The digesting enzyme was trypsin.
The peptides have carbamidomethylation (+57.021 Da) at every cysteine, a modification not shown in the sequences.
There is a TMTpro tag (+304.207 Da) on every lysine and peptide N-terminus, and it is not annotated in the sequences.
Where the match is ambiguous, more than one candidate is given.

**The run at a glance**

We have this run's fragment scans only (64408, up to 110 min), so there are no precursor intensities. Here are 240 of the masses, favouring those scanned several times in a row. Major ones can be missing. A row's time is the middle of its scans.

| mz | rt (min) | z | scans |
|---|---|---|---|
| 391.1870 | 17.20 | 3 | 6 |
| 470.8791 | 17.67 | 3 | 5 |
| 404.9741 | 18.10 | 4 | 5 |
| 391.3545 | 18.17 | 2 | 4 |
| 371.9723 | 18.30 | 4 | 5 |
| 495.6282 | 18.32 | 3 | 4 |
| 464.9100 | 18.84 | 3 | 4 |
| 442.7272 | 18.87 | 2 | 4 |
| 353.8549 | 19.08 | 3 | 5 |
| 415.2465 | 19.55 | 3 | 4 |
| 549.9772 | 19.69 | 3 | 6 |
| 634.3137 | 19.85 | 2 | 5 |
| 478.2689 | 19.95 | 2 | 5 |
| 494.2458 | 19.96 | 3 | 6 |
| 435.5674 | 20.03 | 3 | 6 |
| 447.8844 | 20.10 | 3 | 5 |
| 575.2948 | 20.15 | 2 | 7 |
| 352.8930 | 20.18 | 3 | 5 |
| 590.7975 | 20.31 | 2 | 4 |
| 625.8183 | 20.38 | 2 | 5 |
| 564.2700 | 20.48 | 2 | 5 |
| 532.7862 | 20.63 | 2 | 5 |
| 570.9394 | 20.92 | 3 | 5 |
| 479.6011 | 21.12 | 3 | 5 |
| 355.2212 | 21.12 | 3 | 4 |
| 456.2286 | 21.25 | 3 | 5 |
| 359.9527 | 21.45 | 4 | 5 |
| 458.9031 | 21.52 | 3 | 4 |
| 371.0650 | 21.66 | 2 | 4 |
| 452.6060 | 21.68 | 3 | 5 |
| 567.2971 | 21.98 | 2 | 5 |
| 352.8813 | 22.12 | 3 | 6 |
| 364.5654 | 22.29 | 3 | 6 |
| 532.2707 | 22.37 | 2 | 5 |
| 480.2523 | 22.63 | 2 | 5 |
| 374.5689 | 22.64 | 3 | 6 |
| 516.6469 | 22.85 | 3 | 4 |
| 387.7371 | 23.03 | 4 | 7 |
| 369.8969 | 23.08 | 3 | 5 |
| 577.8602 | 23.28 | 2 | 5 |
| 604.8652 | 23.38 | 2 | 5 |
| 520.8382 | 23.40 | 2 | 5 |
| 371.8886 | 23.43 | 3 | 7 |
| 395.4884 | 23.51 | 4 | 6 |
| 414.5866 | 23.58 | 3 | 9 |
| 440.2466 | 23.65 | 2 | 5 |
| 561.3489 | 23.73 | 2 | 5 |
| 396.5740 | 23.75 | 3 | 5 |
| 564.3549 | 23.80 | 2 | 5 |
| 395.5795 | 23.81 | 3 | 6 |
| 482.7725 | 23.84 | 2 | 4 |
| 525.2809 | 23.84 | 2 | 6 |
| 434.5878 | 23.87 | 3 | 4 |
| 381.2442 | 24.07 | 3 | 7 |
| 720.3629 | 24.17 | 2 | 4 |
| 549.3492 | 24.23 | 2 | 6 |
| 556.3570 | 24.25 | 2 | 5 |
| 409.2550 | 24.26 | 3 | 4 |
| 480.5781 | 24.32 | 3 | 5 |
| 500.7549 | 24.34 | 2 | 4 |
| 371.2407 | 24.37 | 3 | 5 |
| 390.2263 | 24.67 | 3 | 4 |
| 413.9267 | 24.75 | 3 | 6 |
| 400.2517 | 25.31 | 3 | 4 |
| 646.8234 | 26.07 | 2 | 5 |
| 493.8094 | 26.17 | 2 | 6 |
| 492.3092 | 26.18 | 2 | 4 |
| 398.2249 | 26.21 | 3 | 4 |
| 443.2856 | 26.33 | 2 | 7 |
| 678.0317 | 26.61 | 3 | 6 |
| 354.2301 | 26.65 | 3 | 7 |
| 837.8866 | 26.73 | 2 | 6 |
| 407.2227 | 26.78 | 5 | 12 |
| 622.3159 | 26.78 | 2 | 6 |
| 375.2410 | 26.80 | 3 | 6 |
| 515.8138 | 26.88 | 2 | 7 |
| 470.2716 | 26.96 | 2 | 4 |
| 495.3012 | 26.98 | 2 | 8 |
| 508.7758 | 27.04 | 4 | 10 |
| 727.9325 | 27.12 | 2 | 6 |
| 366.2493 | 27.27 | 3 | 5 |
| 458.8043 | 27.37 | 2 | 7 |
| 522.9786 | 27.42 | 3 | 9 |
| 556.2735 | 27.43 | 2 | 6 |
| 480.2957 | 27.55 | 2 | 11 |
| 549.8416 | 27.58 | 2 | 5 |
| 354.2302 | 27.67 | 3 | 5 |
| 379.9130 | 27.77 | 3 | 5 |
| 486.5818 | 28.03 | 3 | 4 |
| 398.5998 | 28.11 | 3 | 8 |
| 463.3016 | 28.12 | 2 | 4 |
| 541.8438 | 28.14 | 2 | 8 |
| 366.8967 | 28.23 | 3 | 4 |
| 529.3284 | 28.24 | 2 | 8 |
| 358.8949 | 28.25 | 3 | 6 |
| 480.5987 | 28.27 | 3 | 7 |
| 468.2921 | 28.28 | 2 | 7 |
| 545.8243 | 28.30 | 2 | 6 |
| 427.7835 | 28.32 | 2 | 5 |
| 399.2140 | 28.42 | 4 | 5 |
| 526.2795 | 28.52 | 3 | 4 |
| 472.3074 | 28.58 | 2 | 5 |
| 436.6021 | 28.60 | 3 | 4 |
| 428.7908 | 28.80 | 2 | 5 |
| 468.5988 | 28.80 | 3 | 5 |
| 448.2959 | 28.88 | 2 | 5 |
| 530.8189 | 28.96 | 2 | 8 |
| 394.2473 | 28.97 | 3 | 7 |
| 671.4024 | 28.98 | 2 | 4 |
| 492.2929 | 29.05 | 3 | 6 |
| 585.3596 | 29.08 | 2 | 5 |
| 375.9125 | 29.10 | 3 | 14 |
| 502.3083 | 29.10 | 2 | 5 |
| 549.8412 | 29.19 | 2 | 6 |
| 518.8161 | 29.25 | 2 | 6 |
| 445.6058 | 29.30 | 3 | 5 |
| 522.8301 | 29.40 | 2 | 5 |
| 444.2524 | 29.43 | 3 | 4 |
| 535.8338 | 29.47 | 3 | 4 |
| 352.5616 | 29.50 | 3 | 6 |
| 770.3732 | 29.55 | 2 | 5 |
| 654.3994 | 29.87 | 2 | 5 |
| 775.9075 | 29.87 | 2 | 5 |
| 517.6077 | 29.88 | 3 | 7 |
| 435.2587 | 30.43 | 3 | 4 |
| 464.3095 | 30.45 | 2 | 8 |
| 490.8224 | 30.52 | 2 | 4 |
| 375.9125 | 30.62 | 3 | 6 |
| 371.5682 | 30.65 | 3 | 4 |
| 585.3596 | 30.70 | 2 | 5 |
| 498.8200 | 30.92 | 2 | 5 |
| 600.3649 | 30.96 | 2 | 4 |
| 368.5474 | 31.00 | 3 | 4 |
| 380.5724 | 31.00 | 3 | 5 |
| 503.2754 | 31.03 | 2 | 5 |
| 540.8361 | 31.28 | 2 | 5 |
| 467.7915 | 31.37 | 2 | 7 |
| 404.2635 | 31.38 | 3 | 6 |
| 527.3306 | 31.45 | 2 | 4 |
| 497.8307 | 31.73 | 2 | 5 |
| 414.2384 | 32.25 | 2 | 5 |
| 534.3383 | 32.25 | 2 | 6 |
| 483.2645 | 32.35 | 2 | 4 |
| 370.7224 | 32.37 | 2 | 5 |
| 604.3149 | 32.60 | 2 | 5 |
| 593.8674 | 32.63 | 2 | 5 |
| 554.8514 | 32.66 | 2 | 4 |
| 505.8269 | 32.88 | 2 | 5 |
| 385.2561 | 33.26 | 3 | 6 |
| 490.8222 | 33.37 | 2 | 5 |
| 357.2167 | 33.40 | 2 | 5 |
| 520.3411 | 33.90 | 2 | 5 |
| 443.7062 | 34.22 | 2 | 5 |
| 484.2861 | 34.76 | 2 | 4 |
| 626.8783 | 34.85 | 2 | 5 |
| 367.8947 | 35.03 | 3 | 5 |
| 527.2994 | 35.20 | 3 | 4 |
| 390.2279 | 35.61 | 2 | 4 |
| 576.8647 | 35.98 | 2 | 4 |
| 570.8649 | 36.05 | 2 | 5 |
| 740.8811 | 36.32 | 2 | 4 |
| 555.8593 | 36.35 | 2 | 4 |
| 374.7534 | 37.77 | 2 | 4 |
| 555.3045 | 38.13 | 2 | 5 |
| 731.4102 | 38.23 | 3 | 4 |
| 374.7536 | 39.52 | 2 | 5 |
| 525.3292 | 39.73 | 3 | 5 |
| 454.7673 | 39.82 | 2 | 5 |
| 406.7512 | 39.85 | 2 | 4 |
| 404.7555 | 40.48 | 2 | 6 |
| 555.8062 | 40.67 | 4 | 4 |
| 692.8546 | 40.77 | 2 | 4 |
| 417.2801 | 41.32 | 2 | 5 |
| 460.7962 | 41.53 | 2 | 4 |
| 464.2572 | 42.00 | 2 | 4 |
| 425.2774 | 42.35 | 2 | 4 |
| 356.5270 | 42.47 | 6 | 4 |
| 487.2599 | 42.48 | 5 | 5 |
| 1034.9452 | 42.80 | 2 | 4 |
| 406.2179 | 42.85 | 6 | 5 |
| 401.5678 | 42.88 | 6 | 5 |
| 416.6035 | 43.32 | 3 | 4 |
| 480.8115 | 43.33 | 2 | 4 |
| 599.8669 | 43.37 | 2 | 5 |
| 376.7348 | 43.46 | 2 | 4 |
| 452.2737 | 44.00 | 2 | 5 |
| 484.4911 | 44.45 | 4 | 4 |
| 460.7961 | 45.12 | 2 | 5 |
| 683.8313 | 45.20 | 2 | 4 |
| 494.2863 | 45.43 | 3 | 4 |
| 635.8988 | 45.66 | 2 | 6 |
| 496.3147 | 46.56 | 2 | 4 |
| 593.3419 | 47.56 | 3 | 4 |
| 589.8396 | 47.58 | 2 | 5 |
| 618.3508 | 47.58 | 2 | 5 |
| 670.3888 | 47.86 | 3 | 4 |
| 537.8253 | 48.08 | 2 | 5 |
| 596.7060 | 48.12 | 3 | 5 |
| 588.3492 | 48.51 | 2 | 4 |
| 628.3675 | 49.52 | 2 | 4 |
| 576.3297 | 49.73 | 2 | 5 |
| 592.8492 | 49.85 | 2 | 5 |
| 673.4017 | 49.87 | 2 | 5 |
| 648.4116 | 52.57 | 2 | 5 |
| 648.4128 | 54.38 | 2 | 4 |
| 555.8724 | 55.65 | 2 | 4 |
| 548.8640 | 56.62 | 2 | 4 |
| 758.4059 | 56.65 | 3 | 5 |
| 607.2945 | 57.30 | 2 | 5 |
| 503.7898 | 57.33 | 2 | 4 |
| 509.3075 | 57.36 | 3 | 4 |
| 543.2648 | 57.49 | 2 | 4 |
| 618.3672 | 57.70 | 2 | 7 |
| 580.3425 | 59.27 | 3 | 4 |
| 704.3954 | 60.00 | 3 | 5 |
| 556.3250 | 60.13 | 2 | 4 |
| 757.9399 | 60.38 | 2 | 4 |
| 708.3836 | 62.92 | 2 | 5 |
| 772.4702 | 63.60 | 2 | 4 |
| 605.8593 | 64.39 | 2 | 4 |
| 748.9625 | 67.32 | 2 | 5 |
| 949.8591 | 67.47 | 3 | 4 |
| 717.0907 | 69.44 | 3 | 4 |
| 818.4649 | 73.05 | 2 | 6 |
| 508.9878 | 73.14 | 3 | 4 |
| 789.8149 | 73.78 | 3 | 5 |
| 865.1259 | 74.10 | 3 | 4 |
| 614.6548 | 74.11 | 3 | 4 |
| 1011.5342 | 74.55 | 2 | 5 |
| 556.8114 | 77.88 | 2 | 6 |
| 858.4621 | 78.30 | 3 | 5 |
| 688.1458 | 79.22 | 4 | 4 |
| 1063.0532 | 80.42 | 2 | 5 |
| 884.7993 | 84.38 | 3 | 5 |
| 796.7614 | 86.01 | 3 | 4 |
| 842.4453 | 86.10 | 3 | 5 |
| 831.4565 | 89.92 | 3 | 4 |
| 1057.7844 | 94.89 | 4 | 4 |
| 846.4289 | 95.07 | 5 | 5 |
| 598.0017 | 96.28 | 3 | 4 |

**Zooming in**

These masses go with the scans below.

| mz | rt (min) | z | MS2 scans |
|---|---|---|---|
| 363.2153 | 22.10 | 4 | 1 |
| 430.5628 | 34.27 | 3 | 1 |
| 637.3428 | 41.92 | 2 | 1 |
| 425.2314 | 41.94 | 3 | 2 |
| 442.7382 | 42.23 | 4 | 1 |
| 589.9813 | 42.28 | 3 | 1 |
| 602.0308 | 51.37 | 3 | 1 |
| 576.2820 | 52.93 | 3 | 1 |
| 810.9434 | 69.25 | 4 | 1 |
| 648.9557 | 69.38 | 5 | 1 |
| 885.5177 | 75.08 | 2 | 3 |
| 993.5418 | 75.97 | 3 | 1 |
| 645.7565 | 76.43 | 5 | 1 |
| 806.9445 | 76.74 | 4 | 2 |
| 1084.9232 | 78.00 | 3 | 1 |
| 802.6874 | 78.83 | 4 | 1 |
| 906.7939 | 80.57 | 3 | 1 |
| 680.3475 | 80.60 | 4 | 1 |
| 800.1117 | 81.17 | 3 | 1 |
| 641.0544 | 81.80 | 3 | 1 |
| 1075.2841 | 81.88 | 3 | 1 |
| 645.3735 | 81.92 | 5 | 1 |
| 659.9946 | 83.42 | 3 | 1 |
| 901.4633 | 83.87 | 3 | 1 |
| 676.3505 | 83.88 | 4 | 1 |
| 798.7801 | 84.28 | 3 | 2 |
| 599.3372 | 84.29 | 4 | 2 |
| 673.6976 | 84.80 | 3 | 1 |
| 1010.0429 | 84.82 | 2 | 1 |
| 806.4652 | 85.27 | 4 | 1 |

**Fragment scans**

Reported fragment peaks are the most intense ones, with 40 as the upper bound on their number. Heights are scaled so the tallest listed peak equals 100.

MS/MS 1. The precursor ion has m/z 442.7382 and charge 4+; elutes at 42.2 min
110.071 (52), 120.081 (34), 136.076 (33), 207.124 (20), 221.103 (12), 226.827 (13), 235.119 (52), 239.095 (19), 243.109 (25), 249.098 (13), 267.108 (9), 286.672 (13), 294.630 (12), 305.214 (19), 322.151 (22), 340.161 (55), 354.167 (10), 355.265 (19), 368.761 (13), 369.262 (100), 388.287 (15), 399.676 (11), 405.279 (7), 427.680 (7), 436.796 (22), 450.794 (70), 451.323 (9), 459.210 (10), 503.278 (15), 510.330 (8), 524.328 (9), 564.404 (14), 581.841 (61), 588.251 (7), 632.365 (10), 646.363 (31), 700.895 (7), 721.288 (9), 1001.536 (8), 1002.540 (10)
Ion assignments: y2 +HS at 243.109, y3 +P at 340.161, y6 +DEH at 721.288, b1++ +K at 369.262, b2++ +Y at 450.794, b3++ +F at 524.328, b4++ +D at 581.841, b5++ +E at 646.363, y3-H2O at 322.151, y4-H2O at 459.210, y5-H2O at 588.251, y5-H2O++ at 294.630, int. HP-CO at 207.124, int. HP at 235.119, int. EH-H2O at 249.098, int. EH at 267.108, immonium H at 110.071, immonium F at 120.081, immonium Y at 136.076, whole tag at 305.214
Best hit: KYFDEHPHS (high)

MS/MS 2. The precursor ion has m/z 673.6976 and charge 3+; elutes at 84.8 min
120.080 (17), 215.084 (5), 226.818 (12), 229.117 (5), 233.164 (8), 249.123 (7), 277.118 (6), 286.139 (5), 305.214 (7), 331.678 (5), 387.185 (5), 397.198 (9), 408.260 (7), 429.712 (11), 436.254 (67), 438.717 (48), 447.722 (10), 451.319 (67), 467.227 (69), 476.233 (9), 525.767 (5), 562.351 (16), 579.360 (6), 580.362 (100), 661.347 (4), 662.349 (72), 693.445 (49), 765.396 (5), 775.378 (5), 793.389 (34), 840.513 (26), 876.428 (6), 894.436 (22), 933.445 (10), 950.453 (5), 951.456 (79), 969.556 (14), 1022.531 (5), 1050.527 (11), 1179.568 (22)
Ion assignments: y1 +K at 451.319, y2 +E at 580.362, y3 +L at 693.445, y4 +F at 840.513, y5 +E at 969.556, b1 +M at 436.254, b3 +PE at 662.349, b4 +M at 793.389, b5 +T at 894.436, b6 +G at 951.456, b7 +V at 1050.527, b8 +E at 1179.568, y2-H2O at 562.351, b4-H2O at 775.378, b5-H2O at 876.428, b6-H2O at 933.445, a1 at 408.260, a4 at 765.396, a7 at 1022.531, int. VE at 229.117, int. EF-CO at 249.123, int. EF at 277.118, int. GVE at 286.139, int. TGVE at 387.185, immonium F at 120.080, whole tag at 305.214
Best hit: MPEMTGVEFLEK (high)

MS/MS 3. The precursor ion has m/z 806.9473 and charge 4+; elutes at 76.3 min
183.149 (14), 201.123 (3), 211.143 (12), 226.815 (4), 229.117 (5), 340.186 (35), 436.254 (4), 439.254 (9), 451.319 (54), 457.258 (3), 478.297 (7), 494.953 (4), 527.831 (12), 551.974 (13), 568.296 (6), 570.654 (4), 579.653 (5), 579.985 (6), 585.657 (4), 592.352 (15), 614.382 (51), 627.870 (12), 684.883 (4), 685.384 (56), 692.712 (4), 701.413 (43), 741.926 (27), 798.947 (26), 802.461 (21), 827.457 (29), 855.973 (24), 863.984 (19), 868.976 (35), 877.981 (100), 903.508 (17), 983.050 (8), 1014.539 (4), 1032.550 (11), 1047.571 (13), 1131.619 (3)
Ion assignments: y1 +K at 451.319, y2 +Y at 614.382, y3 +S at 701.413, y4 +T at 802.461, y5 +T at 903.508, y6 +E at 1032.550, y7 +V at 1131.619, y18++++ at 568.296, b1 +M at 436.254, b3++ +SK at 478.297, b4++ +V at 527.831, b5++ +E at 592.352, b6++ +A at 627.870, b7++ +D at 685.384, b8++ +L at 741.926, b9++ +N at 798.947, b10++ +G at 827.457, b11++ +T at 877.981, b13++ +PI at 983.050, b14++ +E at 1047.571, y6-H2O at 1014.539, b11-H2O++ at 868.976, int. PI-CO at 183.149, int. VE-CO at 201.123, int. PI at 211.143, int. VE at 229.117, int. PIE at 340.186, int. PIEV at 439.254
Best hit: MSKVEADLNGTPIEVETTSYK (high)

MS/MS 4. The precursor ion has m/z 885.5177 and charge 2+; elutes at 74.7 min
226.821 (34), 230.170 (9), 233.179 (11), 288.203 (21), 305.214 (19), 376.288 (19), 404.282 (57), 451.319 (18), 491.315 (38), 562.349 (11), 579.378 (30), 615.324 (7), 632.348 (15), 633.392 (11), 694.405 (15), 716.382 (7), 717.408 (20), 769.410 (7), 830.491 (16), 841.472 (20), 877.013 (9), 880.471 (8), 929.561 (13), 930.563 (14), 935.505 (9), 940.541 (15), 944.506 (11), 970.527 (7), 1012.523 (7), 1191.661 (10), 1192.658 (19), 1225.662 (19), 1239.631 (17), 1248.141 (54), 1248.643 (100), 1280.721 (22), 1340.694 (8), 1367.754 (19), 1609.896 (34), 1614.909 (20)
Ion assignments: y1 +K at 451.319, y2 +Q at 579.378, y3 +D at 694.405, y4 +F at 841.472, y5 +V at 940.541, b1 +V at 404.282, b2 +S at 491.315, b4 +PE at 717.408, b5 +I at 830.491, b6 +V at 929.561, b8 +FD at 1191.661, y2-NH3 at 562.349, a1 at 376.288, whole tag at 305.214, b6 13C at 930.563
Best hit: VSPEIVFDQK (high)
Likely interfering peptide: SIQPAMLRDDEILTHPVFNR, 3+, precursor 886.14. Ions: y5 at 632.348, b3 at 633.392, y6 at 769.410, y10 at 1225.662, y11 at 1340.694

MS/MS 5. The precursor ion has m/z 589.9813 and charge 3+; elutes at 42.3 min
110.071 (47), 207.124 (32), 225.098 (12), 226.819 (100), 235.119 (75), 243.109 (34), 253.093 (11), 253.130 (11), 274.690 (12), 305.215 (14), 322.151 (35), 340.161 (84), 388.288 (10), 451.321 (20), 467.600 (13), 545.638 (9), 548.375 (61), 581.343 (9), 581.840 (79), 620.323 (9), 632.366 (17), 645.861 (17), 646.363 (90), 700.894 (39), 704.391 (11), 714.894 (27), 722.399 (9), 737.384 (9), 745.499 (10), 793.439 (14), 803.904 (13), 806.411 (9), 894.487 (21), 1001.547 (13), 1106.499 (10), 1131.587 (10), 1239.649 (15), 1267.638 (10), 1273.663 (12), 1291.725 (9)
Same neutral mass as scan 1, at another charge and at about the same time. The peaks in common include scan 1's b4++, b5++, y2 and y3.
Ion assignments: y2 +HS at 243.109, y3 +P at 340.161, b4++ at 581.840, b5 +E at 1291.725, b5++ at 646.363, b6++ +H at 714.894, y2-H2O at 225.098, y3-H2O at 322.151, int. HP-CO at 207.124, int. HP at 235.119, immonium H at 110.071, whole tag at 305.215
Best hit: KYFDEHPHS (high)

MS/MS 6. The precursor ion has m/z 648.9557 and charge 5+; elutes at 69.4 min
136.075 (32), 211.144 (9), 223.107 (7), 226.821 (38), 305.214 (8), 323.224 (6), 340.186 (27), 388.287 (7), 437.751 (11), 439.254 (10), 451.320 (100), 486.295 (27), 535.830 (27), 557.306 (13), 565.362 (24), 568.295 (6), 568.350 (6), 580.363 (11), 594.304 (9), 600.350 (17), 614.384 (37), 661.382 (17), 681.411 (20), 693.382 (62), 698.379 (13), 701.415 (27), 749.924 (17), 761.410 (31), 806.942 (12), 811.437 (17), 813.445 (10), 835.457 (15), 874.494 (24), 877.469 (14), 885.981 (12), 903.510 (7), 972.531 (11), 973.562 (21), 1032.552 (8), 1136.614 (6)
Relative to scan 3, this peptide measures about 15.98 Da heavier. Recurring here: scan 3's y1, y2, y3, y5 and y6. Moved by the same mass, divided by the ion's charge: scan 3's b3++ to 486.295, b4++ to 535.830, b5++ to 600.350, b7++ to 693.382, b8++ to 749.924.
Ion assignments: y1 +K at 451.320, y2 +Y at 614.384, y3 +S at 701.415, y5 +TT at 903.510, y6 +E at 1032.552, b3++ +M[Oxidation]SK at 486.295, b4++ +V at 535.830, b5++ +E at 600.350, b7++ +AD at 693.382, b8++ +L at 749.924, b9++ +N at 806.942, b10++ +G at 835.457, b11++ +T at 885.981, y7-H2O++ at 557.306, b11-NH3++ at 877.469, int. PI at 211.144, int. PIE at 340.186, int. PIEV at 439.254, int. PIEVE at 568.295, immonium Y at 136.075, whole tag at 305.214
Best hit: M[Oxidation]SKVEADLNGTPIEVETTSYK (high)

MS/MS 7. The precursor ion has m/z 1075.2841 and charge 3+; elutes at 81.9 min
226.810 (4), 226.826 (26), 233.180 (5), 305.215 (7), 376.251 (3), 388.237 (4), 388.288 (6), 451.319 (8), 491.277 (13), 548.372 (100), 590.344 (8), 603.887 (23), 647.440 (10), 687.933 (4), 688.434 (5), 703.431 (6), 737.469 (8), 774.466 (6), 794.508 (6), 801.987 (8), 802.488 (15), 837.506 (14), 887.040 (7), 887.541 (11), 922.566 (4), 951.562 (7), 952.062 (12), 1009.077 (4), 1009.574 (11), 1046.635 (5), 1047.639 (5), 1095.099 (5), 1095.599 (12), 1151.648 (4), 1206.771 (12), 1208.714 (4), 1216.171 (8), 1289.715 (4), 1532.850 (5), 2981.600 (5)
Ion assignments: y1 +K at 451.319, y2 +P at 548.372, y3 +V at 647.440, y4 +F at 794.508, y5 +Q at 922.566, b1 +A at 376.251, b2 +D at 491.277, b3 +V at 590.344, b4 +L at 703.431, b5 +A at 774.466, b6 +K at 1206.771, b6++ at 603.887, b8++ +PA at 687.933, b9++ +V at 737.469, b10++ +E at 801.987, b11++ +A at 837.506, b12++ +V at 887.040, b13++ +E at 951.562, b14++ +N[Deamidated] at 1009.077, b16++ +GD at 1095.099, b17++ +I at 1151.648, whole tag at 305.215, b8++ 13C at 688.434, b10++ 13C at 802.488, b12++ 13C at 887.541, b13++ 13C at 952.062, b16++ 13C at 1095.599
Best hit: ADVLAKPAVEAVEN[Deamidated]GDIQFVPK (fairly high)

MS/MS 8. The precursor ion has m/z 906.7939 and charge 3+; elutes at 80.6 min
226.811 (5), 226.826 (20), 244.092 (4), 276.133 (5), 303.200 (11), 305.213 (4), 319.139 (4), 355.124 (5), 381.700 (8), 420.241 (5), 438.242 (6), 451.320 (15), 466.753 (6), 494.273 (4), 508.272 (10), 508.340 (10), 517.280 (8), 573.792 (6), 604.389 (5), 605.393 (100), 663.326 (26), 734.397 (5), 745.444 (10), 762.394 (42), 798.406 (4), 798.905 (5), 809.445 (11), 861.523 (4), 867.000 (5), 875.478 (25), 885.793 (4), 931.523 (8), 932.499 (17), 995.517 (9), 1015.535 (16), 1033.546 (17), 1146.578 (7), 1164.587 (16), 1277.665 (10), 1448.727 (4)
Ion assignments: y1 +K at 451.320, y2 +G at 508.340, y3 +P at 605.393, y3++ at 303.200, y5 +GM[Oxidation] at 809.445, y7 +GE at 995.517, b1 +D at 420.241, b3 +NE at 663.326, b4 +V at 762.394, b5 +L at 875.478, b6 +G at 932.499, b7 +T at 1033.546, b8 +M at 1164.587, b9 +I at 1277.665, b11 +GN at 1448.727, b7-H2O at 1015.535, b8-H2O at 1146.578, a4 at 734.397, int. NE at 244.092, int. FQ at 276.133, int. GNF at 319.139, whole tag at 305.213
Best hit: DNEVLGTMIGNFQGEGM[Oxidation]PGK (high)

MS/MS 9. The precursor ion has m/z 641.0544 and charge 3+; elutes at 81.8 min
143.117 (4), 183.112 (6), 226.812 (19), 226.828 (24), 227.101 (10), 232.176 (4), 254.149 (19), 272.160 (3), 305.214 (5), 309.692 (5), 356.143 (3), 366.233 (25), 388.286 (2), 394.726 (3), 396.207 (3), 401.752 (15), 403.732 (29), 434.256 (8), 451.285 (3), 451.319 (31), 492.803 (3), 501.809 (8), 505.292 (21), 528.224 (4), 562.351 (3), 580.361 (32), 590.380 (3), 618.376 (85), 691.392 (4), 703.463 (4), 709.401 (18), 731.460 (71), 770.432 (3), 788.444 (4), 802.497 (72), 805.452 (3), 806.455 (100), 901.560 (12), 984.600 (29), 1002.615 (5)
Ion assignments: y1 +K at 451.319, y2 +E at 580.361, y3 +E at 709.401, y4 +P at 806.455, y4++ at 403.732, b1 +E at 434.256, b2 +A at 505.292, b3 +L at 618.376, b4 +L at 731.460, b5 +A at 802.497, b6 +V at 901.560, b7 +T at 1002.615, y2-H2O at 562.351, y3-H2O at 691.392, y4-H2O at 788.444, y4-H2O++ at 394.726, b7-H2O at 984.600, a3 at 590.380, a4 at 703.463, int. PE at 227.101, int. AVT-H2O at 254.149, int. AVT at 272.160, int. PEE at 356.143, whole tag at 305.214
Best hit: EALLAVTIPEEK (high)

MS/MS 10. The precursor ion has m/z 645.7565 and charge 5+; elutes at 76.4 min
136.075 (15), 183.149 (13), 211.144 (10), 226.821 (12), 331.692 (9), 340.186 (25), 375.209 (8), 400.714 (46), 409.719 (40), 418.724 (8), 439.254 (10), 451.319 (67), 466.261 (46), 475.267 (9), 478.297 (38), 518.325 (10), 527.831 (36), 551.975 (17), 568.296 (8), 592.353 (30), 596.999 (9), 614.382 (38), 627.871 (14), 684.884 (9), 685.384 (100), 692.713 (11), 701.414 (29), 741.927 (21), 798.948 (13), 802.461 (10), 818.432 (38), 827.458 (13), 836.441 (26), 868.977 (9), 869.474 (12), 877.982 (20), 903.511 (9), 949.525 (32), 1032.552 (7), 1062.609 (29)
The same neutral mass as scan 3, at another charge and at about the same time. Recurring here: scan 3's b10++, b11++, y1, y2, y3, y4, y5 and y6.
Ion assignments: y1 +K at 451.319, y2 +Y at 614.382, y3 +S at 701.414, y4 +T at 802.461, y5 +T at 903.511, y6 +E at 1032.552, b3++ +MSK at 478.297, b4++ +V at 527.831, b5++ +E at 592.353, b6++ +A at 627.871, b7++ +D at 685.384, b8++ +L at 741.927, b9++ +N at 798.948, b10++ +G at 827.458, b11++ +T at 877.982, b11-H2O++ at 868.977, b11-NH3++ at 869.474, int. PI-CO at 183.149, int. PI at 211.144, int. PIE at 340.186, int. PIEV at 439.254, int. PIEVE at 568.296, immonium Y at 136.075
Best hit: MSKVEADLNGTPIEVETTSYK (high)

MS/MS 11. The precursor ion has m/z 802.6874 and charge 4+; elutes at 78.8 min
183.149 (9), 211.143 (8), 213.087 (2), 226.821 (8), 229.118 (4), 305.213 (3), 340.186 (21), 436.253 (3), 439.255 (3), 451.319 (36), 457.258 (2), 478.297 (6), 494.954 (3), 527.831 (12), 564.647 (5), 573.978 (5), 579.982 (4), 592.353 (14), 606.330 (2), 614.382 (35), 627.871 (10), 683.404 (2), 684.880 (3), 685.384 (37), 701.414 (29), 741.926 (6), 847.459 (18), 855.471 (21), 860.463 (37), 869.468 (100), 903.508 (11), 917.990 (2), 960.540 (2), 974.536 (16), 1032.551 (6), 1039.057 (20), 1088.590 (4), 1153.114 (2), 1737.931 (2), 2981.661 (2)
Against scan 10, this peptide measures about 17.03 Da lighter. The peaks in common include that scan's b6++, b7++, b8++, y1, y2, y3, y5 and y6. Shifted by that mass, divided by the ion's charge: scan 10's b11++ to 869.468.
Ion assignments: y1 +K at 451.319, y2 +Y at 614.382, y3 +S at 701.414, y5 +TT at 903.508, y6 +E at 1032.551, b1 +M at 436.253, b3++ +SK at 478.297, b4++ +V at 527.831, b5++ +E at 592.353, b6++ +A at 627.871, b7++ +D at 685.384, b8++ +L at 741.926, b11 +N[Ammonia-loss]GT at 1737.931, b11++ at 869.468, b12++ +P at 917.990, b13++ +I at 974.536, b14++ +E at 1039.057, b15++ +V at 1088.590, b16++ +E at 1153.114, y3-H2O at 683.404, b11-H2O++ at 860.463, int. PI-CO at 183.149, int. PI at 211.143, int. VE at 229.118, int. PIE at 340.186, int. PIEV at 439.255, whole tag at 305.213
Best hit: MSKVEADLN[Ammonia-loss]GTPIEVETTSYK (medium)

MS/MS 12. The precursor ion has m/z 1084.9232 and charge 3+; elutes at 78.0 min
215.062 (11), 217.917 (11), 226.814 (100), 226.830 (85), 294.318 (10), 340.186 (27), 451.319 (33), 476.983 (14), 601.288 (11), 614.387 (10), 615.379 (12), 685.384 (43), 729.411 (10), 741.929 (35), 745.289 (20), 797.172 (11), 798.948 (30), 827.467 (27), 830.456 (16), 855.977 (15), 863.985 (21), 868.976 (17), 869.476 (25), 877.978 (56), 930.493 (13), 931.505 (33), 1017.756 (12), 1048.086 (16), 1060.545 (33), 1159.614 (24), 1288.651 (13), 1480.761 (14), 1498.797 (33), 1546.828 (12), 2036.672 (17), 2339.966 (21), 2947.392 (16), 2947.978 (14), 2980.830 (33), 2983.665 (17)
Compared with scan 3, the neutral mass is about 27.99 Da heavier. Recurring here: scan 3's b7++, b8++, b9++, b10++, b11++, y1 and y2. Moved by the same mass: that scan's y3 to 729.411, y4 to 830.456, y5 to 931.505, y6 to 1060.545, y7 to 1159.614.
Ion assignments: y1 +K at 451.319, y2 +Y at 614.387, y3 +S[Formyl] at 729.411, y4 +T at 830.456, y5 +T at 931.505, y6 +E at 1060.545, y7 +V at 1159.614, y8 +E at 1288.651, y10 +PI at 1498.797, b7++ at 685.384, b8++ +L at 741.929, b9++ +N at 798.948, b10++ +G at 827.467, b11++ +T at 877.978, b11-H2O++ at 868.976, b11-NH3++ at 869.476, int. PIE at 340.186
Best hit: MSKVEADLNGTPIEVETTS[Formyl]YK (fairly high)

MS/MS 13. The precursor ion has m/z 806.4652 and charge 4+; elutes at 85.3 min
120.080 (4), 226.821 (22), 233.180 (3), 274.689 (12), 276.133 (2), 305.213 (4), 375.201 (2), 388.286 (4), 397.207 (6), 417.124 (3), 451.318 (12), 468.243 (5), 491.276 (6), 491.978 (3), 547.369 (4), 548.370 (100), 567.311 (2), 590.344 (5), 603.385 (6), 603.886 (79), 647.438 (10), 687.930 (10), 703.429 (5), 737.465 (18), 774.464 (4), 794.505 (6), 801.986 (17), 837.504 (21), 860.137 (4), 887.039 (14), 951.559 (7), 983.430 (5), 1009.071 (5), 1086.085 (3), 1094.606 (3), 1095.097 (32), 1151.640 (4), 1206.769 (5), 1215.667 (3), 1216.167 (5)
Against scan 7, this peptide measures about 1.00 Da lighter. Recurring here: that scan's b10++, b11++, b12++, b13++, y1, y2, y3 and y4. Shifted by that mass, divided by the ion's charge: scan 7's b16++ to 1094.606.
Ion assignments: y1 +K at 451.318, y2 +P at 548.370, y2++ at 274.689, y3 +V at 647.438, y4 +F at 794.505, b2 +AD at 491.276, b3 +V at 590.344, b4 +L at 703.429, b5 +A at 774.464, b6 +K at 1206.769, b6++ at 603.886, b8++ +PA at 687.930, b9++ +V at 737.465, b10++ +E at 801.986, b11++ +A at 837.504, b12++ +V at 887.039, b13++ +E at 951.559, b16++ +NGD at 1094.606, b16-NH3++ at 1086.085, int. QF at 276.133, int. QFV at 375.201, int. PAVE at 397.207, int. PAVEA at 468.243, int. PAVEAV at 567.311, immonium F at 120.080, whole tag at 305.213
Best hit: ADVLAKPAVEAVENGDIQFVPK (high)

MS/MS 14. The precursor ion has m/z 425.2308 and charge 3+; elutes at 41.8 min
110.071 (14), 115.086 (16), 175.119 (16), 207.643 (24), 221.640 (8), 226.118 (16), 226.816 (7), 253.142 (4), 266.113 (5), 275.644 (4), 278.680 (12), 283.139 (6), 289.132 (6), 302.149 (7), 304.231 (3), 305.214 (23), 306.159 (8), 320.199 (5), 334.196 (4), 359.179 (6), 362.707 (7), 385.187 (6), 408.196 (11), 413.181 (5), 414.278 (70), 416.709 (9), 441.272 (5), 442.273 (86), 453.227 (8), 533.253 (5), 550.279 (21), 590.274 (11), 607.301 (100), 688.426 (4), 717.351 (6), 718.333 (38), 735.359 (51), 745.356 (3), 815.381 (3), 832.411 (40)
Ion assignments: y1 +R at 175.119, y2 +M at 306.159, y3 +F at 453.227, y4 +P at 550.279, y4++ at 275.644, y5 +G at 607.301, y6 +Q at 735.359, y7 +P at 832.411, y7++ at 416.709, b1 +H at 442.273, b1++ at 221.640, b3++ +PQ at 334.196, b4++ +G at 362.707, y2-NH3 at 289.132, y4-NH3 at 533.253, y5-NH3 at 590.274, y6-NH3 at 718.333, y7-NH3 at 815.381, y7-NH3++ at 408.196, a1 at 414.278, int. PQ at 226.118, int. PQG at 283.139, int. GPF at 302.149, immonium H at 110.071, whole tag at 305.214
Best hit: HPQGPFMR (high)

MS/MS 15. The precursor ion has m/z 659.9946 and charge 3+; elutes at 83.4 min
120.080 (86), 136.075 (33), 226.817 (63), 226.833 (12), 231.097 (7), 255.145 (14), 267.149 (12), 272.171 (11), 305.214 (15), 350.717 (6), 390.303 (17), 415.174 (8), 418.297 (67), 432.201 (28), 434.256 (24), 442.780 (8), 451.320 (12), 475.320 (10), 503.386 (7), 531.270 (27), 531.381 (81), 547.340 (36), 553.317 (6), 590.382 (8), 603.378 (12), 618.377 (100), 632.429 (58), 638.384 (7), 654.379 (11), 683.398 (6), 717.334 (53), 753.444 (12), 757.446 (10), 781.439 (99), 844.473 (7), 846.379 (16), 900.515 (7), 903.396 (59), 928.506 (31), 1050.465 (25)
Ion assignments: y2 +PR at 272.171, y3 +C at 432.201, y4 +V at 531.270, y6 +GE at 717.334, y7 +E at 846.379, y8 +G at 903.396, y9 +F at 1050.465, b1 +E at 434.256, b2 +I at 547.340, b3 +A at 618.377, b4 +Y at 781.439, b5 +F at 928.506, y2-NH3 at 255.145, y3-NH3 at 415.174, a3 at 590.382, a4 at 753.444, a5 at 900.515, immonium F at 120.080, immonium Y at 136.075, whole tag at 305.214
Best hit: EIAYFFGEGEVCPR (high)

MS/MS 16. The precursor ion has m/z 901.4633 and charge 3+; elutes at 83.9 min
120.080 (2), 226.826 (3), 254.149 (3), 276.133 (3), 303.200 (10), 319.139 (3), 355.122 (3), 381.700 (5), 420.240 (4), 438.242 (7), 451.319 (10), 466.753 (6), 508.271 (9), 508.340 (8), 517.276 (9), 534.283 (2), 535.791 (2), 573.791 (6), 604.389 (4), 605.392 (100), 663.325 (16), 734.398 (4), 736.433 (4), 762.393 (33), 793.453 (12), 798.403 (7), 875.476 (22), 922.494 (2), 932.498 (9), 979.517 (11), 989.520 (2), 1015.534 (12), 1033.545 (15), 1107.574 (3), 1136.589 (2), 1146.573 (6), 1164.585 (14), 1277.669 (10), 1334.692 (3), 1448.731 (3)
Compared with scan 8, the neutral mass is about 15.99 Da lighter. Shared peaks include scan 8's b7, b8, b9, b11, y1, y2, y3 and y3++. Shifted by that mass: that scan's y5 to 793.453, y7 to 979.517.
Ion assignments: y1 +K at 451.319, y2 +G at 508.340, y3 +P at 605.392, y3++ at 303.200, y4 +M at 736.433, y5 +G at 793.453, y6 +E at 922.494, y7 +G at 979.517, y8 +Q at 1107.574, b1 +D at 420.240, b2 +N at 534.283, b3 +E at 663.325, b4 +V at 762.393, b5 +L at 875.476, b6 +G at 932.498, b7 +T at 1033.545, b8 +M at 1164.585, b9 +I at 1277.669, b10 +G at 1334.692, b11 +N at 1448.731, b7-H2O at 1015.534, b8-H2O at 1146.573, a4 at 734.398, a8 at 1136.589, int. FQ at 276.133, int. GNF at 319.139, immonium F at 120.080
Best hit: DNEVLGTMIGNFQGEGMPGK (high)

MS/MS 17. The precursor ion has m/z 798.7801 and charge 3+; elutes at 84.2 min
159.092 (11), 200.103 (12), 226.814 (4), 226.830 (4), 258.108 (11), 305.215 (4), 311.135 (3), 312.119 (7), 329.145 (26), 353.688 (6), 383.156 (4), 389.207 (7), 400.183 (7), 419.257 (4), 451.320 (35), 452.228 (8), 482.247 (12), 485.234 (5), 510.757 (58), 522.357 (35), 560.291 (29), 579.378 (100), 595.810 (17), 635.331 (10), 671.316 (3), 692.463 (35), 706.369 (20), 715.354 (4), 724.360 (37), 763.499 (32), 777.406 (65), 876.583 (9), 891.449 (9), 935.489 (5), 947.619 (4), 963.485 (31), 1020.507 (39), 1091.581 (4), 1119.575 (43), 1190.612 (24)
Ion assignments: y1 +K at 451.320, y2 +A at 522.357, y3 +G at 579.378, y4 +I at 692.463, y5 +A at 763.499, y6 +I at 876.583, y7 +A at 947.619, b1 +N at 419.257, b3 +SE at 635.331, b4 +A at 706.369, b5 +A at 777.406, b6 +W at 963.485, b7 +G at 1020.507, b8 +V at 1119.575, b9 +A at 1190.612, a6 at 935.489, a8 at 1091.581, int. AQ at 200.103, int. QE at 258.108, int. AQE-H2O at 311.135, int. AQE at 329.145, int. AQEA at 400.183, immonium W at 159.092, whole tag at 305.215
Best hit: NSEAAWGVAQEAIAIGAK (high)

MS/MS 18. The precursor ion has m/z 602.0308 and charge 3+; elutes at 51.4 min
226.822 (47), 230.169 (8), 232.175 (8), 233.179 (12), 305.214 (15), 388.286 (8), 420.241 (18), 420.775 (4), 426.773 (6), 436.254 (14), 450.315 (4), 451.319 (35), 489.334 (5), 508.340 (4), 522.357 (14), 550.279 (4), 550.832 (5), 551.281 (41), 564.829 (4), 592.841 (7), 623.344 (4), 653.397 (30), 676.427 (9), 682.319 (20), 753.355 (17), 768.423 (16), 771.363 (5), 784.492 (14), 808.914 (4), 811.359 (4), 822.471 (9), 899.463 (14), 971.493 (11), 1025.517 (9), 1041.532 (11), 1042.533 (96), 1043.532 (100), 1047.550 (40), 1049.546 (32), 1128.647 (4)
Ion assignments: y1 +K at 451.319, y2 +G at 508.340, y4 +PA at 676.427, b2++ +KD at 426.773, b4 +EF at 1128.647, b4++ at 564.829, y7-H2O at 1049.546, whole tag at 305.214
Best hit: KDEFPAGK (fairly high)

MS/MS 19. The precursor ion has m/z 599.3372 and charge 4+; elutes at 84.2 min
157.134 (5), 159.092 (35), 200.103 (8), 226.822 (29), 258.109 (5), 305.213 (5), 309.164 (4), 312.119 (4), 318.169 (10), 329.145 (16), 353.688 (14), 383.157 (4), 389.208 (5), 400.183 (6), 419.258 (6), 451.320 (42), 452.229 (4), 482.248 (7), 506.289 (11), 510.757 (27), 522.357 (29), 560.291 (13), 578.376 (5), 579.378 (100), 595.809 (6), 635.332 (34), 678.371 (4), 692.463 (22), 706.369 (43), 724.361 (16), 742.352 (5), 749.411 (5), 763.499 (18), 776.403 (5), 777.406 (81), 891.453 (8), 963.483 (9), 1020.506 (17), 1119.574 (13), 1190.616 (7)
The same neutral mass as scan 17, in a different charge state and at about the same time. The peaks in common include scan 17's b7, b8, b9, y1, y2, y3, y4 and y5.
Ion assignments: y1 +K at 451.320, y2 +A at 522.357, y3 +G at 579.378, y4 +I at 692.463, y5 +A at 763.499, b1 +N at 419.258, b2 +S at 506.289, b3 +E at 635.332, b4 +A at 706.369, b5 +A at 777.406, b6 +W at 963.483, b7 +G at 1020.506, b8 +V at 1119.574, b9 +A at 1190.616, a4 at 678.371, a5 at 749.411, int. AQ at 200.103, int. QE at 258.109, int. AQE at 329.145, int. AQEA at 400.183, immonium W at 159.092, whole tag at 305.213
Best hit: NSEAAWGVAQEAIAIGAK (high)

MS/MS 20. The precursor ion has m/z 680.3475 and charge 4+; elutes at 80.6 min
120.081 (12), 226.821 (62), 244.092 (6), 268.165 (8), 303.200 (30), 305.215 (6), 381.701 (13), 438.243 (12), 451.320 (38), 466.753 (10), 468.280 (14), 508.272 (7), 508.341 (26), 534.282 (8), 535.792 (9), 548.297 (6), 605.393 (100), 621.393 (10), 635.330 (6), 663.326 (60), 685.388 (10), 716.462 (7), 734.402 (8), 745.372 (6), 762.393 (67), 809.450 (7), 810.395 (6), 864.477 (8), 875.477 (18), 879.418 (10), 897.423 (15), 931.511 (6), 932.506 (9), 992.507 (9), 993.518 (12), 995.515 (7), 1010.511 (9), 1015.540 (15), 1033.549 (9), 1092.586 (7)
The same neutral mass as scan 8, in a different charge state and at about the same time. The peaks in common include that scan's b6, b7, y1, y2, y3, y3++, y5 and y7.
Ion assignments: y1 +K at 451.320, y2 +G at 508.341, y3 +P at 605.393, y3++ at 303.200, y5 +GM[Oxidation] at 809.450, y7 +GE at 995.515, b2 +DN at 534.282, b3 +E at 663.326, b4 +V at 762.393, b5 +L at 875.477, b6 +G at 932.506, b7 +T at 1033.549, y7-CH4SO at 931.511, b4-NH3 at 745.372, b7-H2O at 1015.540, a3 at 635.330, a4 at 734.402, int. NE at 244.092, immonium F at 120.081, whole tag at 305.215
Best hit: DNEVLGTMIGNFQGEGM[Oxidation]PGK (high)

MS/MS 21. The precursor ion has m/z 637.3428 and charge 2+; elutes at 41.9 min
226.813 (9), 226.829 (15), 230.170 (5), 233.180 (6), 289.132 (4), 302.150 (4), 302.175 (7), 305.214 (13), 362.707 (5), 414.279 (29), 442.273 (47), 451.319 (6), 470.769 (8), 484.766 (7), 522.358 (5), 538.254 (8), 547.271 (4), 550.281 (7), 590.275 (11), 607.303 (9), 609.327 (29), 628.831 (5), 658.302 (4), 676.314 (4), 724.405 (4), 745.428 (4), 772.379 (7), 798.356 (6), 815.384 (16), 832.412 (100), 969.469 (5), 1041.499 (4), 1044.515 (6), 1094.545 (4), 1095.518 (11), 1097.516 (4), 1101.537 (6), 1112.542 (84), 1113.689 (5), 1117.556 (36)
The same neutral mass as scan 14, in a different charge state and at about the same time. The peaks in common include that scan's b1, b4++, y4, y5 and y7.
Ion assignments: y4 at 550.281, y5 +G at 607.303, y7 +PQ at 832.412, b1 +H at 442.273, b4 +PQG at 724.405, b4++ at 362.707, b6++ +PF at 484.766, y2-NH3 at 289.132, y5-NH3 at 590.275, y7-NH3 at 815.384, a1 at 414.279, precursor-NH3++ at 628.831, int. GPF at 302.150, int. PQGPFM at 658.302, whole tag at 305.214
Best hit: HPQGPFMR (fairly high)

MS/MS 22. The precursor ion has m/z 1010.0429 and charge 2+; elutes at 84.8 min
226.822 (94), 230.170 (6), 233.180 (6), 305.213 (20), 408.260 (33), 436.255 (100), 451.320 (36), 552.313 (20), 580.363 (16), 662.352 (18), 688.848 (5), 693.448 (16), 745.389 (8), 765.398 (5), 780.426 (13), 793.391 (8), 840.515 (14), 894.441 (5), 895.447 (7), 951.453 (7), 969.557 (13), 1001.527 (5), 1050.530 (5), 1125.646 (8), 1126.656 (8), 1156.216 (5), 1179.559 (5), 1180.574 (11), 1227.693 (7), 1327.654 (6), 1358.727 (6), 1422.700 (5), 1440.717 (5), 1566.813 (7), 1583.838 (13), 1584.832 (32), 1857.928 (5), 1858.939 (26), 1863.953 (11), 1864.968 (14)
Same neutral mass as scan 2, in a different charge state and at about the same time. The peaks in common include that scan's b5, b6, b7, y1, y2, y3, y4 and y5.
Ion assignments: y1 +K at 451.320, y2 +E at 580.363, y3 +L at 693.448, y4 +F at 840.515, y5 +E at 969.557, y7 +GV at 1125.646, y11 at 1583.838, b1 +M at 436.255, b3 +PE at 662.352, b4 +M at 793.391, b5 +T at 894.441, b6 +G at 951.453, b7 +V at 1050.530, y11-NH3 at 1566.813, a1 at 408.260, a4 at 765.398, precursor-NH3++ at 1001.527, whole tag at 305.213, y7 13C at 1126.656
Best hit: MPEMTGVEFLEK (high)

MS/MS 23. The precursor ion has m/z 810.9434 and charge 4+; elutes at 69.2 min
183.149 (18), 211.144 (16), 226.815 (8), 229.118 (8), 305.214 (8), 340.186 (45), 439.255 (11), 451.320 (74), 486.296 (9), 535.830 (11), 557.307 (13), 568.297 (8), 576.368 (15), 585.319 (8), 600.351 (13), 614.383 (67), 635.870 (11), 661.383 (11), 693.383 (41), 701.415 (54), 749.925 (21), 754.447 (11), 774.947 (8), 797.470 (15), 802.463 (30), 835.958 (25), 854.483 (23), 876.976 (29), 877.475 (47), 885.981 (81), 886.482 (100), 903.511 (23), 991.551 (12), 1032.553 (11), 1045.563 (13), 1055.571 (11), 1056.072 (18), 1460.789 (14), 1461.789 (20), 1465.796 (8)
The same neutral mass as scan 6, at another charge and at about the same time. The peaks in common include scan 6's b7++, b8++, b11++, y1, y2, y3, y5 and y6.
Ion assignments: y1 +K at 451.320, y2 +Y at 614.383, y3 +S at 701.415, y4 +T at 802.463, y5 +T at 903.511, y6 +E at 1032.553, y18++++ at 568.297, b3++ +M[Oxidation]SK at 486.296, b4++ +V at 535.830, b5++ +E at 600.351, b6++ +A at 635.870, b7++ +D at 693.383, b8++ +L at 749.925, b11++ +NGT at 885.981, b14++ +PIE at 1055.571, y5-NH3 at 886.482, y7-H2O++ at 557.307, b11-H2O++ at 876.976, b11-NH3++ at 877.475, int. PI-CO at 183.149, int. PI at 211.144, int. VE at 229.118, int. PIE at 340.186, int. PIEV at 439.255, whole tag at 305.214, b14++ 13C at 1056.072
Best hit: M[Oxidation]SKVEADLNGTPIEVETTSYK (high)

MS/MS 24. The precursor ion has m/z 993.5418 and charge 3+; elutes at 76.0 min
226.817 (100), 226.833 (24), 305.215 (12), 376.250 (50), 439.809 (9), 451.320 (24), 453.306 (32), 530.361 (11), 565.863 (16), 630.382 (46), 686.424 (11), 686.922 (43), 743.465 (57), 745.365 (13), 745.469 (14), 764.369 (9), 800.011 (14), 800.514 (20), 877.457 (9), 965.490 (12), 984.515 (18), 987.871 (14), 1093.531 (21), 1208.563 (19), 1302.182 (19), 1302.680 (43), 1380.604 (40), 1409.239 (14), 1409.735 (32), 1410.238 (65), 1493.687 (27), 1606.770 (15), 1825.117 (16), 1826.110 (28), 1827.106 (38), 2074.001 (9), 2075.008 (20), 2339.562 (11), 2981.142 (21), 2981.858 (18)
Ion assignments: y7 at 764.369, y8 +I at 877.457, y10 +ES at 1093.531, y11 +D at 1208.563, y13 +GD at 1380.604, y14 +L at 1493.687, y15 +L at 1606.770, y20 at 2074.001, y22++ +PK at 1302.182, b1 +A at 376.250, b3++ +PK at 453.306, b6++ +PGA at 565.863, b7++ +E at 630.382, b8++ +L at 686.922, b9++ +L at 743.465, b10++ +L at 800.011, precursor-NH3+++ at 987.871, int. PK at 530.361, whole tag at 305.215, b10++ 13C at 800.514, y22++ 13C at 1302.680, y20 13C at 2075.008
Best hit: APKPGAELLLGDDESINATMTAR (high)

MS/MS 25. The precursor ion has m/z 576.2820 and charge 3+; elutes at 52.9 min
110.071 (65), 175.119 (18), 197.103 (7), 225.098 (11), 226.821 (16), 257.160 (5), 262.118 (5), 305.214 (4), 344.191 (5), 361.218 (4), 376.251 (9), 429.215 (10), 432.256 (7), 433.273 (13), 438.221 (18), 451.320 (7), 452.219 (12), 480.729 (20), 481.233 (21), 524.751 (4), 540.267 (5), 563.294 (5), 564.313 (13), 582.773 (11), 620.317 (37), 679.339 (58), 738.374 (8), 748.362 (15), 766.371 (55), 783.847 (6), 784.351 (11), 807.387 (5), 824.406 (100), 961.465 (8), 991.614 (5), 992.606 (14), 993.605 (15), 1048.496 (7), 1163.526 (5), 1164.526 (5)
Ion assignments: y1 +R at 175.119, y3 +SV at 361.218, y4 +A at 432.256, y5 +M at 563.294, y6 +G at 620.317, y8 +GF at 824.406, y9 +H at 961.465, y9++ at 481.233, y10 +S at 1048.496, y10++ at 524.751, y11 +D at 1163.526, b1 +A at 376.251, b2 +G at 433.273, b3 +M at 564.313, b4 +D at 679.339, b5 +S at 766.371, b6++ +H at 452.219, b7++ +G at 480.729, b9++ +FG at 582.773, y2-NH3 at 257.160, y3-NH3 at 344.191, y8-NH3 at 807.387, b5-H2O at 748.362, a5 at 738.374, int. SH-CO at 197.103, int. SH at 225.098, int. GFG at 262.118, immonium H at 110.071, whole tag at 305.214, y11 13C at 1164.526
Best hit: AGMDSHGFGMASVR (high)

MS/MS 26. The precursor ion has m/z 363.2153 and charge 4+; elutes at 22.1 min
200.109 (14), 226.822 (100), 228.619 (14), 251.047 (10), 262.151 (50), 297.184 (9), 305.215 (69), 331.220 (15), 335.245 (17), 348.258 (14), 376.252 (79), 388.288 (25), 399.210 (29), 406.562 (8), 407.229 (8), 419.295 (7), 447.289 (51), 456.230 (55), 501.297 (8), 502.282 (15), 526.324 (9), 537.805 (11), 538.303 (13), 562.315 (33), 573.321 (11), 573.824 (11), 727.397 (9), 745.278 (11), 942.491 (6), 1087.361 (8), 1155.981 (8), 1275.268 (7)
Ion assignments: y2 +SR at 262.151, y3 +H at 399.210, y3++ at 200.109, y4 +G at 456.230, y4++ at 228.619, y6++ +DK at 502.282, y7++ +A at 537.805, b1 +A at 376.252, b2 +A at 447.289, b3 +D at 562.315, b5++ +KG at 526.324, a1 at 348.258, a2 at 419.295, whole tag at 305.215, y7++ 13C at 538.303
Best hit: AADKGHSR (high)

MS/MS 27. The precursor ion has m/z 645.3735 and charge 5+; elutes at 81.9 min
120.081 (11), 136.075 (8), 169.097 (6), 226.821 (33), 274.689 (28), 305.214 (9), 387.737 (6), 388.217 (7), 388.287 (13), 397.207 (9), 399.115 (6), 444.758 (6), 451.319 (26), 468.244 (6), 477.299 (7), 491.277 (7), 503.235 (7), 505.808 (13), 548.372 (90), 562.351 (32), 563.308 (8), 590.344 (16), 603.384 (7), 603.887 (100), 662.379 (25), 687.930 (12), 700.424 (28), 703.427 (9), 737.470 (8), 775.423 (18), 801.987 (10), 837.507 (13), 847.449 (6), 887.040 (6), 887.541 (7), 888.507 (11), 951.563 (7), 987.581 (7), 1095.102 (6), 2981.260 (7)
The same neutral mass as scan 13, at another charge, but 3 min earlier. The peaks in common include scan 13's b9++, b10++, b11++, b12++, b13++, y1, y2 and y2++.
Ion assignments: y1 +K at 451.319, y2 +P at 548.372, y2++ at 274.689, y11++ at 775.423, b2 +AD at 491.277, b3 +V at 590.344, b4 +L at 703.427, b6++ +AK at 603.887, b8++ +PA at 687.930, b9++ +V at 737.470, b10++ +E at 801.987, b11++ +A at 837.507, b12++ +V at 887.040, b13++ +E at 951.563, a3 at 562.351, int. PA at 169.097, int. PAVE at 397.207, int. PAVEA at 468.244, immonium F at 120.081, whole tag at 305.214, b12++ 13C at 887.541
Best hit: ADVLAKPAVEAVENGDIQFVPK (high)

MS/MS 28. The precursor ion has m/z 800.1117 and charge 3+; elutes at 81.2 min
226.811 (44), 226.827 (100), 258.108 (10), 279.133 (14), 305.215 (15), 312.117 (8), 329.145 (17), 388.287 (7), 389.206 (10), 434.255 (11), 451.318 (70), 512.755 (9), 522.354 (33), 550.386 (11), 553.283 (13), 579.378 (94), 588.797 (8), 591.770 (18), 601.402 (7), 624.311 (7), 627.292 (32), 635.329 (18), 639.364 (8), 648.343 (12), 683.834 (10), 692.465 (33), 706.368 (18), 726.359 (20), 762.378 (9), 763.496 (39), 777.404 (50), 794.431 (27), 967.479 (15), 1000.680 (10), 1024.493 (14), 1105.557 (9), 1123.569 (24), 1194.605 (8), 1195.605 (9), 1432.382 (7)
Against scan 19, the neutral mass is about 3.99 Da heavier. The peaks in common include that scan's b3, b4, b5, y1, y2, y3, y4 and y5. Shifted by that mass: that scan's b6 to 967.479, b7 to 1024.493, b8 to 1123.569, b9 to 1194.605.
Ion assignments: y1 +K at 451.318, y2 +A at 522.354, y3 +G at 579.378, y4 +I at 692.465, y5 +A at 763.496, b3 +NSE at 635.329, b4 +A at 706.368, b5 +A at 777.404, b6 +W[Trp->Kynurenin] at 967.479, b7 +G at 1024.493, b8 +V at 1123.569, b9 +A at 1194.605, b8-H2O at 1105.557, precursor-NH3+++ at 794.431, int. QE at 258.108, int. AQE at 329.145, whole tag at 305.215, b9 13C at 1195.605
Best hit: NSEAAW[Trp->Kynurenin]GVAQEAIAIGAK (fairly high)

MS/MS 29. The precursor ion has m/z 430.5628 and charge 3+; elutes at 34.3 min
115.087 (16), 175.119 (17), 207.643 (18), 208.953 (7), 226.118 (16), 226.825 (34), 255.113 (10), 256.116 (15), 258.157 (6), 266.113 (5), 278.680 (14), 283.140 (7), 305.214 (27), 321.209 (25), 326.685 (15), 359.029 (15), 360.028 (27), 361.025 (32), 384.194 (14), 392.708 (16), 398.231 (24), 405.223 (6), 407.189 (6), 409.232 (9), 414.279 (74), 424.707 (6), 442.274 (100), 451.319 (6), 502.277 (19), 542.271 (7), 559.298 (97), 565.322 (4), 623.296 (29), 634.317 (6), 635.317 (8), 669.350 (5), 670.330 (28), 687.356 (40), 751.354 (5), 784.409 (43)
Relative to scan 14, the neutral mass is about 16.00 Da heavier. Shared peaks include scan 14's b1 and y1. Shifted by that mass, divided by the ion's charge: that scan's y5 to 623.296, y6 to 751.354, y7++ to 424.707.
Ion assignments: y1 +R at 175.119, y5 at 623.296, y6 +Q at 751.354, y7++ +P at 424.707, b1 +H at 442.274, y2-CH4SO at 258.157, y3-CH4SO at 405.223, y4-CH4SO at 502.277, y5-CH4SO at 559.298, y6-CH4SO at 687.356, y7-CH4SO at 784.409, y7-CH4SO++ at 392.708, a1 at 414.279, precursor-CH4SO+++ at 409.232, int. PQG at 283.140, whole tag at 305.214
Best hit: HPQGPFM[Oxidation]R (high)

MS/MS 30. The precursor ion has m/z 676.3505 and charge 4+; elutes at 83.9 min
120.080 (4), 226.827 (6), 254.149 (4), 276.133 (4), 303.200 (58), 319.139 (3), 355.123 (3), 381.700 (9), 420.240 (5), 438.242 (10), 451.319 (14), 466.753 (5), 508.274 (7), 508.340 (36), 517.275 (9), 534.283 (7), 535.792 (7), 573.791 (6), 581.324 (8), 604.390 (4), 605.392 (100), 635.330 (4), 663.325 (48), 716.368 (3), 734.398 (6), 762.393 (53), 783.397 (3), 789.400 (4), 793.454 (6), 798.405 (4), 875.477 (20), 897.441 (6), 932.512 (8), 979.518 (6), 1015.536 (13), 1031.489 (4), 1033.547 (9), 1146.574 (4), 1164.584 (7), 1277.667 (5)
Same neutral mass as scan 16, in a different charge state and at about the same time. Recurring here: scan 16's b8, b9, y1, y2, y3, y3++, y5 and y7.
Ion assignments: y1 +K at 451.319, y2 +G at 508.340, y3 +P at 605.392, y3++ at 303.200, y5 +GM at 793.454, y7 +GE at 979.518, b1 +D at 420.240, b2 +N at 534.283, b3 +E at 663.325, b4 +V at 762.393, b5 +L at 875.477, b7 +GT at 1033.547, b8 +M at 1164.584, b9 +I at 1277.667, b7-H2O at 1015.536, b8-H2O at 1146.574, a3 at 635.330, a4 at 734.398, int. FQ at 276.133, int. GNF at 319.139, immonium F at 120.080
Best hit: DNEVLGTMIGNFQGEGMPGK (high)

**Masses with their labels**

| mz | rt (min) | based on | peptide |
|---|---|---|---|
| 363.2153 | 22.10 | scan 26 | AADKGHSR |
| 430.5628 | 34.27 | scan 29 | HPQGPFM[Oxidation]R |
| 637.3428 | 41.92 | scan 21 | HPQGPFMR |
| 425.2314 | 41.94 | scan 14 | HPQGPFMR |
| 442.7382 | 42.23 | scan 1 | KYFDEHPHS |
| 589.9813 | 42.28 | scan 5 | KYFDEHPHS |
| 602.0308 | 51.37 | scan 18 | KDEFPAGK |
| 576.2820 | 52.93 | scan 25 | AGMDSHGFGMASVR |
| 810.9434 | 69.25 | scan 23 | M[Oxidation]SKVEADLNGTPIEVETTSYK |
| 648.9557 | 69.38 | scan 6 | M[Oxidation]SKVEADLNGTPIEVETTSYK |
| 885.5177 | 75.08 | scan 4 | VSPEIVFDQK |
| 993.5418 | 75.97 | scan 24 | APKPGAELLLGDDESINATMTAR |
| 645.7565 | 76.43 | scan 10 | MSKVEADLNGTPIEVETTSYK |
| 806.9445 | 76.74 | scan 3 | MSKVEADLNGTPIEVETTSYK |
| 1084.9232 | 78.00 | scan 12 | MSKVEADLNGTPIEVETTS[Formyl]YK |
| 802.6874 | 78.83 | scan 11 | MSKVEADLN[Ammonia-loss]GTPIEVETTSYK (uncertain) |
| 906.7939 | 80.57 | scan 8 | DNEVLGTMIGNFQGEGM[Oxidation]PGK |
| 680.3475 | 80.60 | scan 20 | DNEVLGTMIGNFQGEGM[Oxidation]PGK |
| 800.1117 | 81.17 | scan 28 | NSEAAW[Trp->Kynurenin]GVAQEAIAIGAK |
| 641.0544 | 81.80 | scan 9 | EALLAVTIPEEK |
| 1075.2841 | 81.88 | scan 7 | ADVLAKPAVEAVEN[Deamidated]GDIQFVPK |
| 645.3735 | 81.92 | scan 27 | ADVLAKPAVEAVENGDIQFVPK |
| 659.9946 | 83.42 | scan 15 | EIAYFFGEGEVCPR |
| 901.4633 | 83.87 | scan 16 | DNEVLGTMIGNFQGEGMPGK |
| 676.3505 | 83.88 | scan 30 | DNEVLGTMIGNFQGEGMPGK |
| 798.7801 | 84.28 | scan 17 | NSEAAWGVAQEAIAIGAK |
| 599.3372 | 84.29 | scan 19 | NSEAAWGVAQEAIAIGAK |
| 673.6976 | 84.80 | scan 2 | MPEMTGVEFLEK |
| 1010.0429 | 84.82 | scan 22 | MPEMTGVEFLEK |
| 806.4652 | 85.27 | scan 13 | ADVLAKPAVEAVENGDIQFVPK |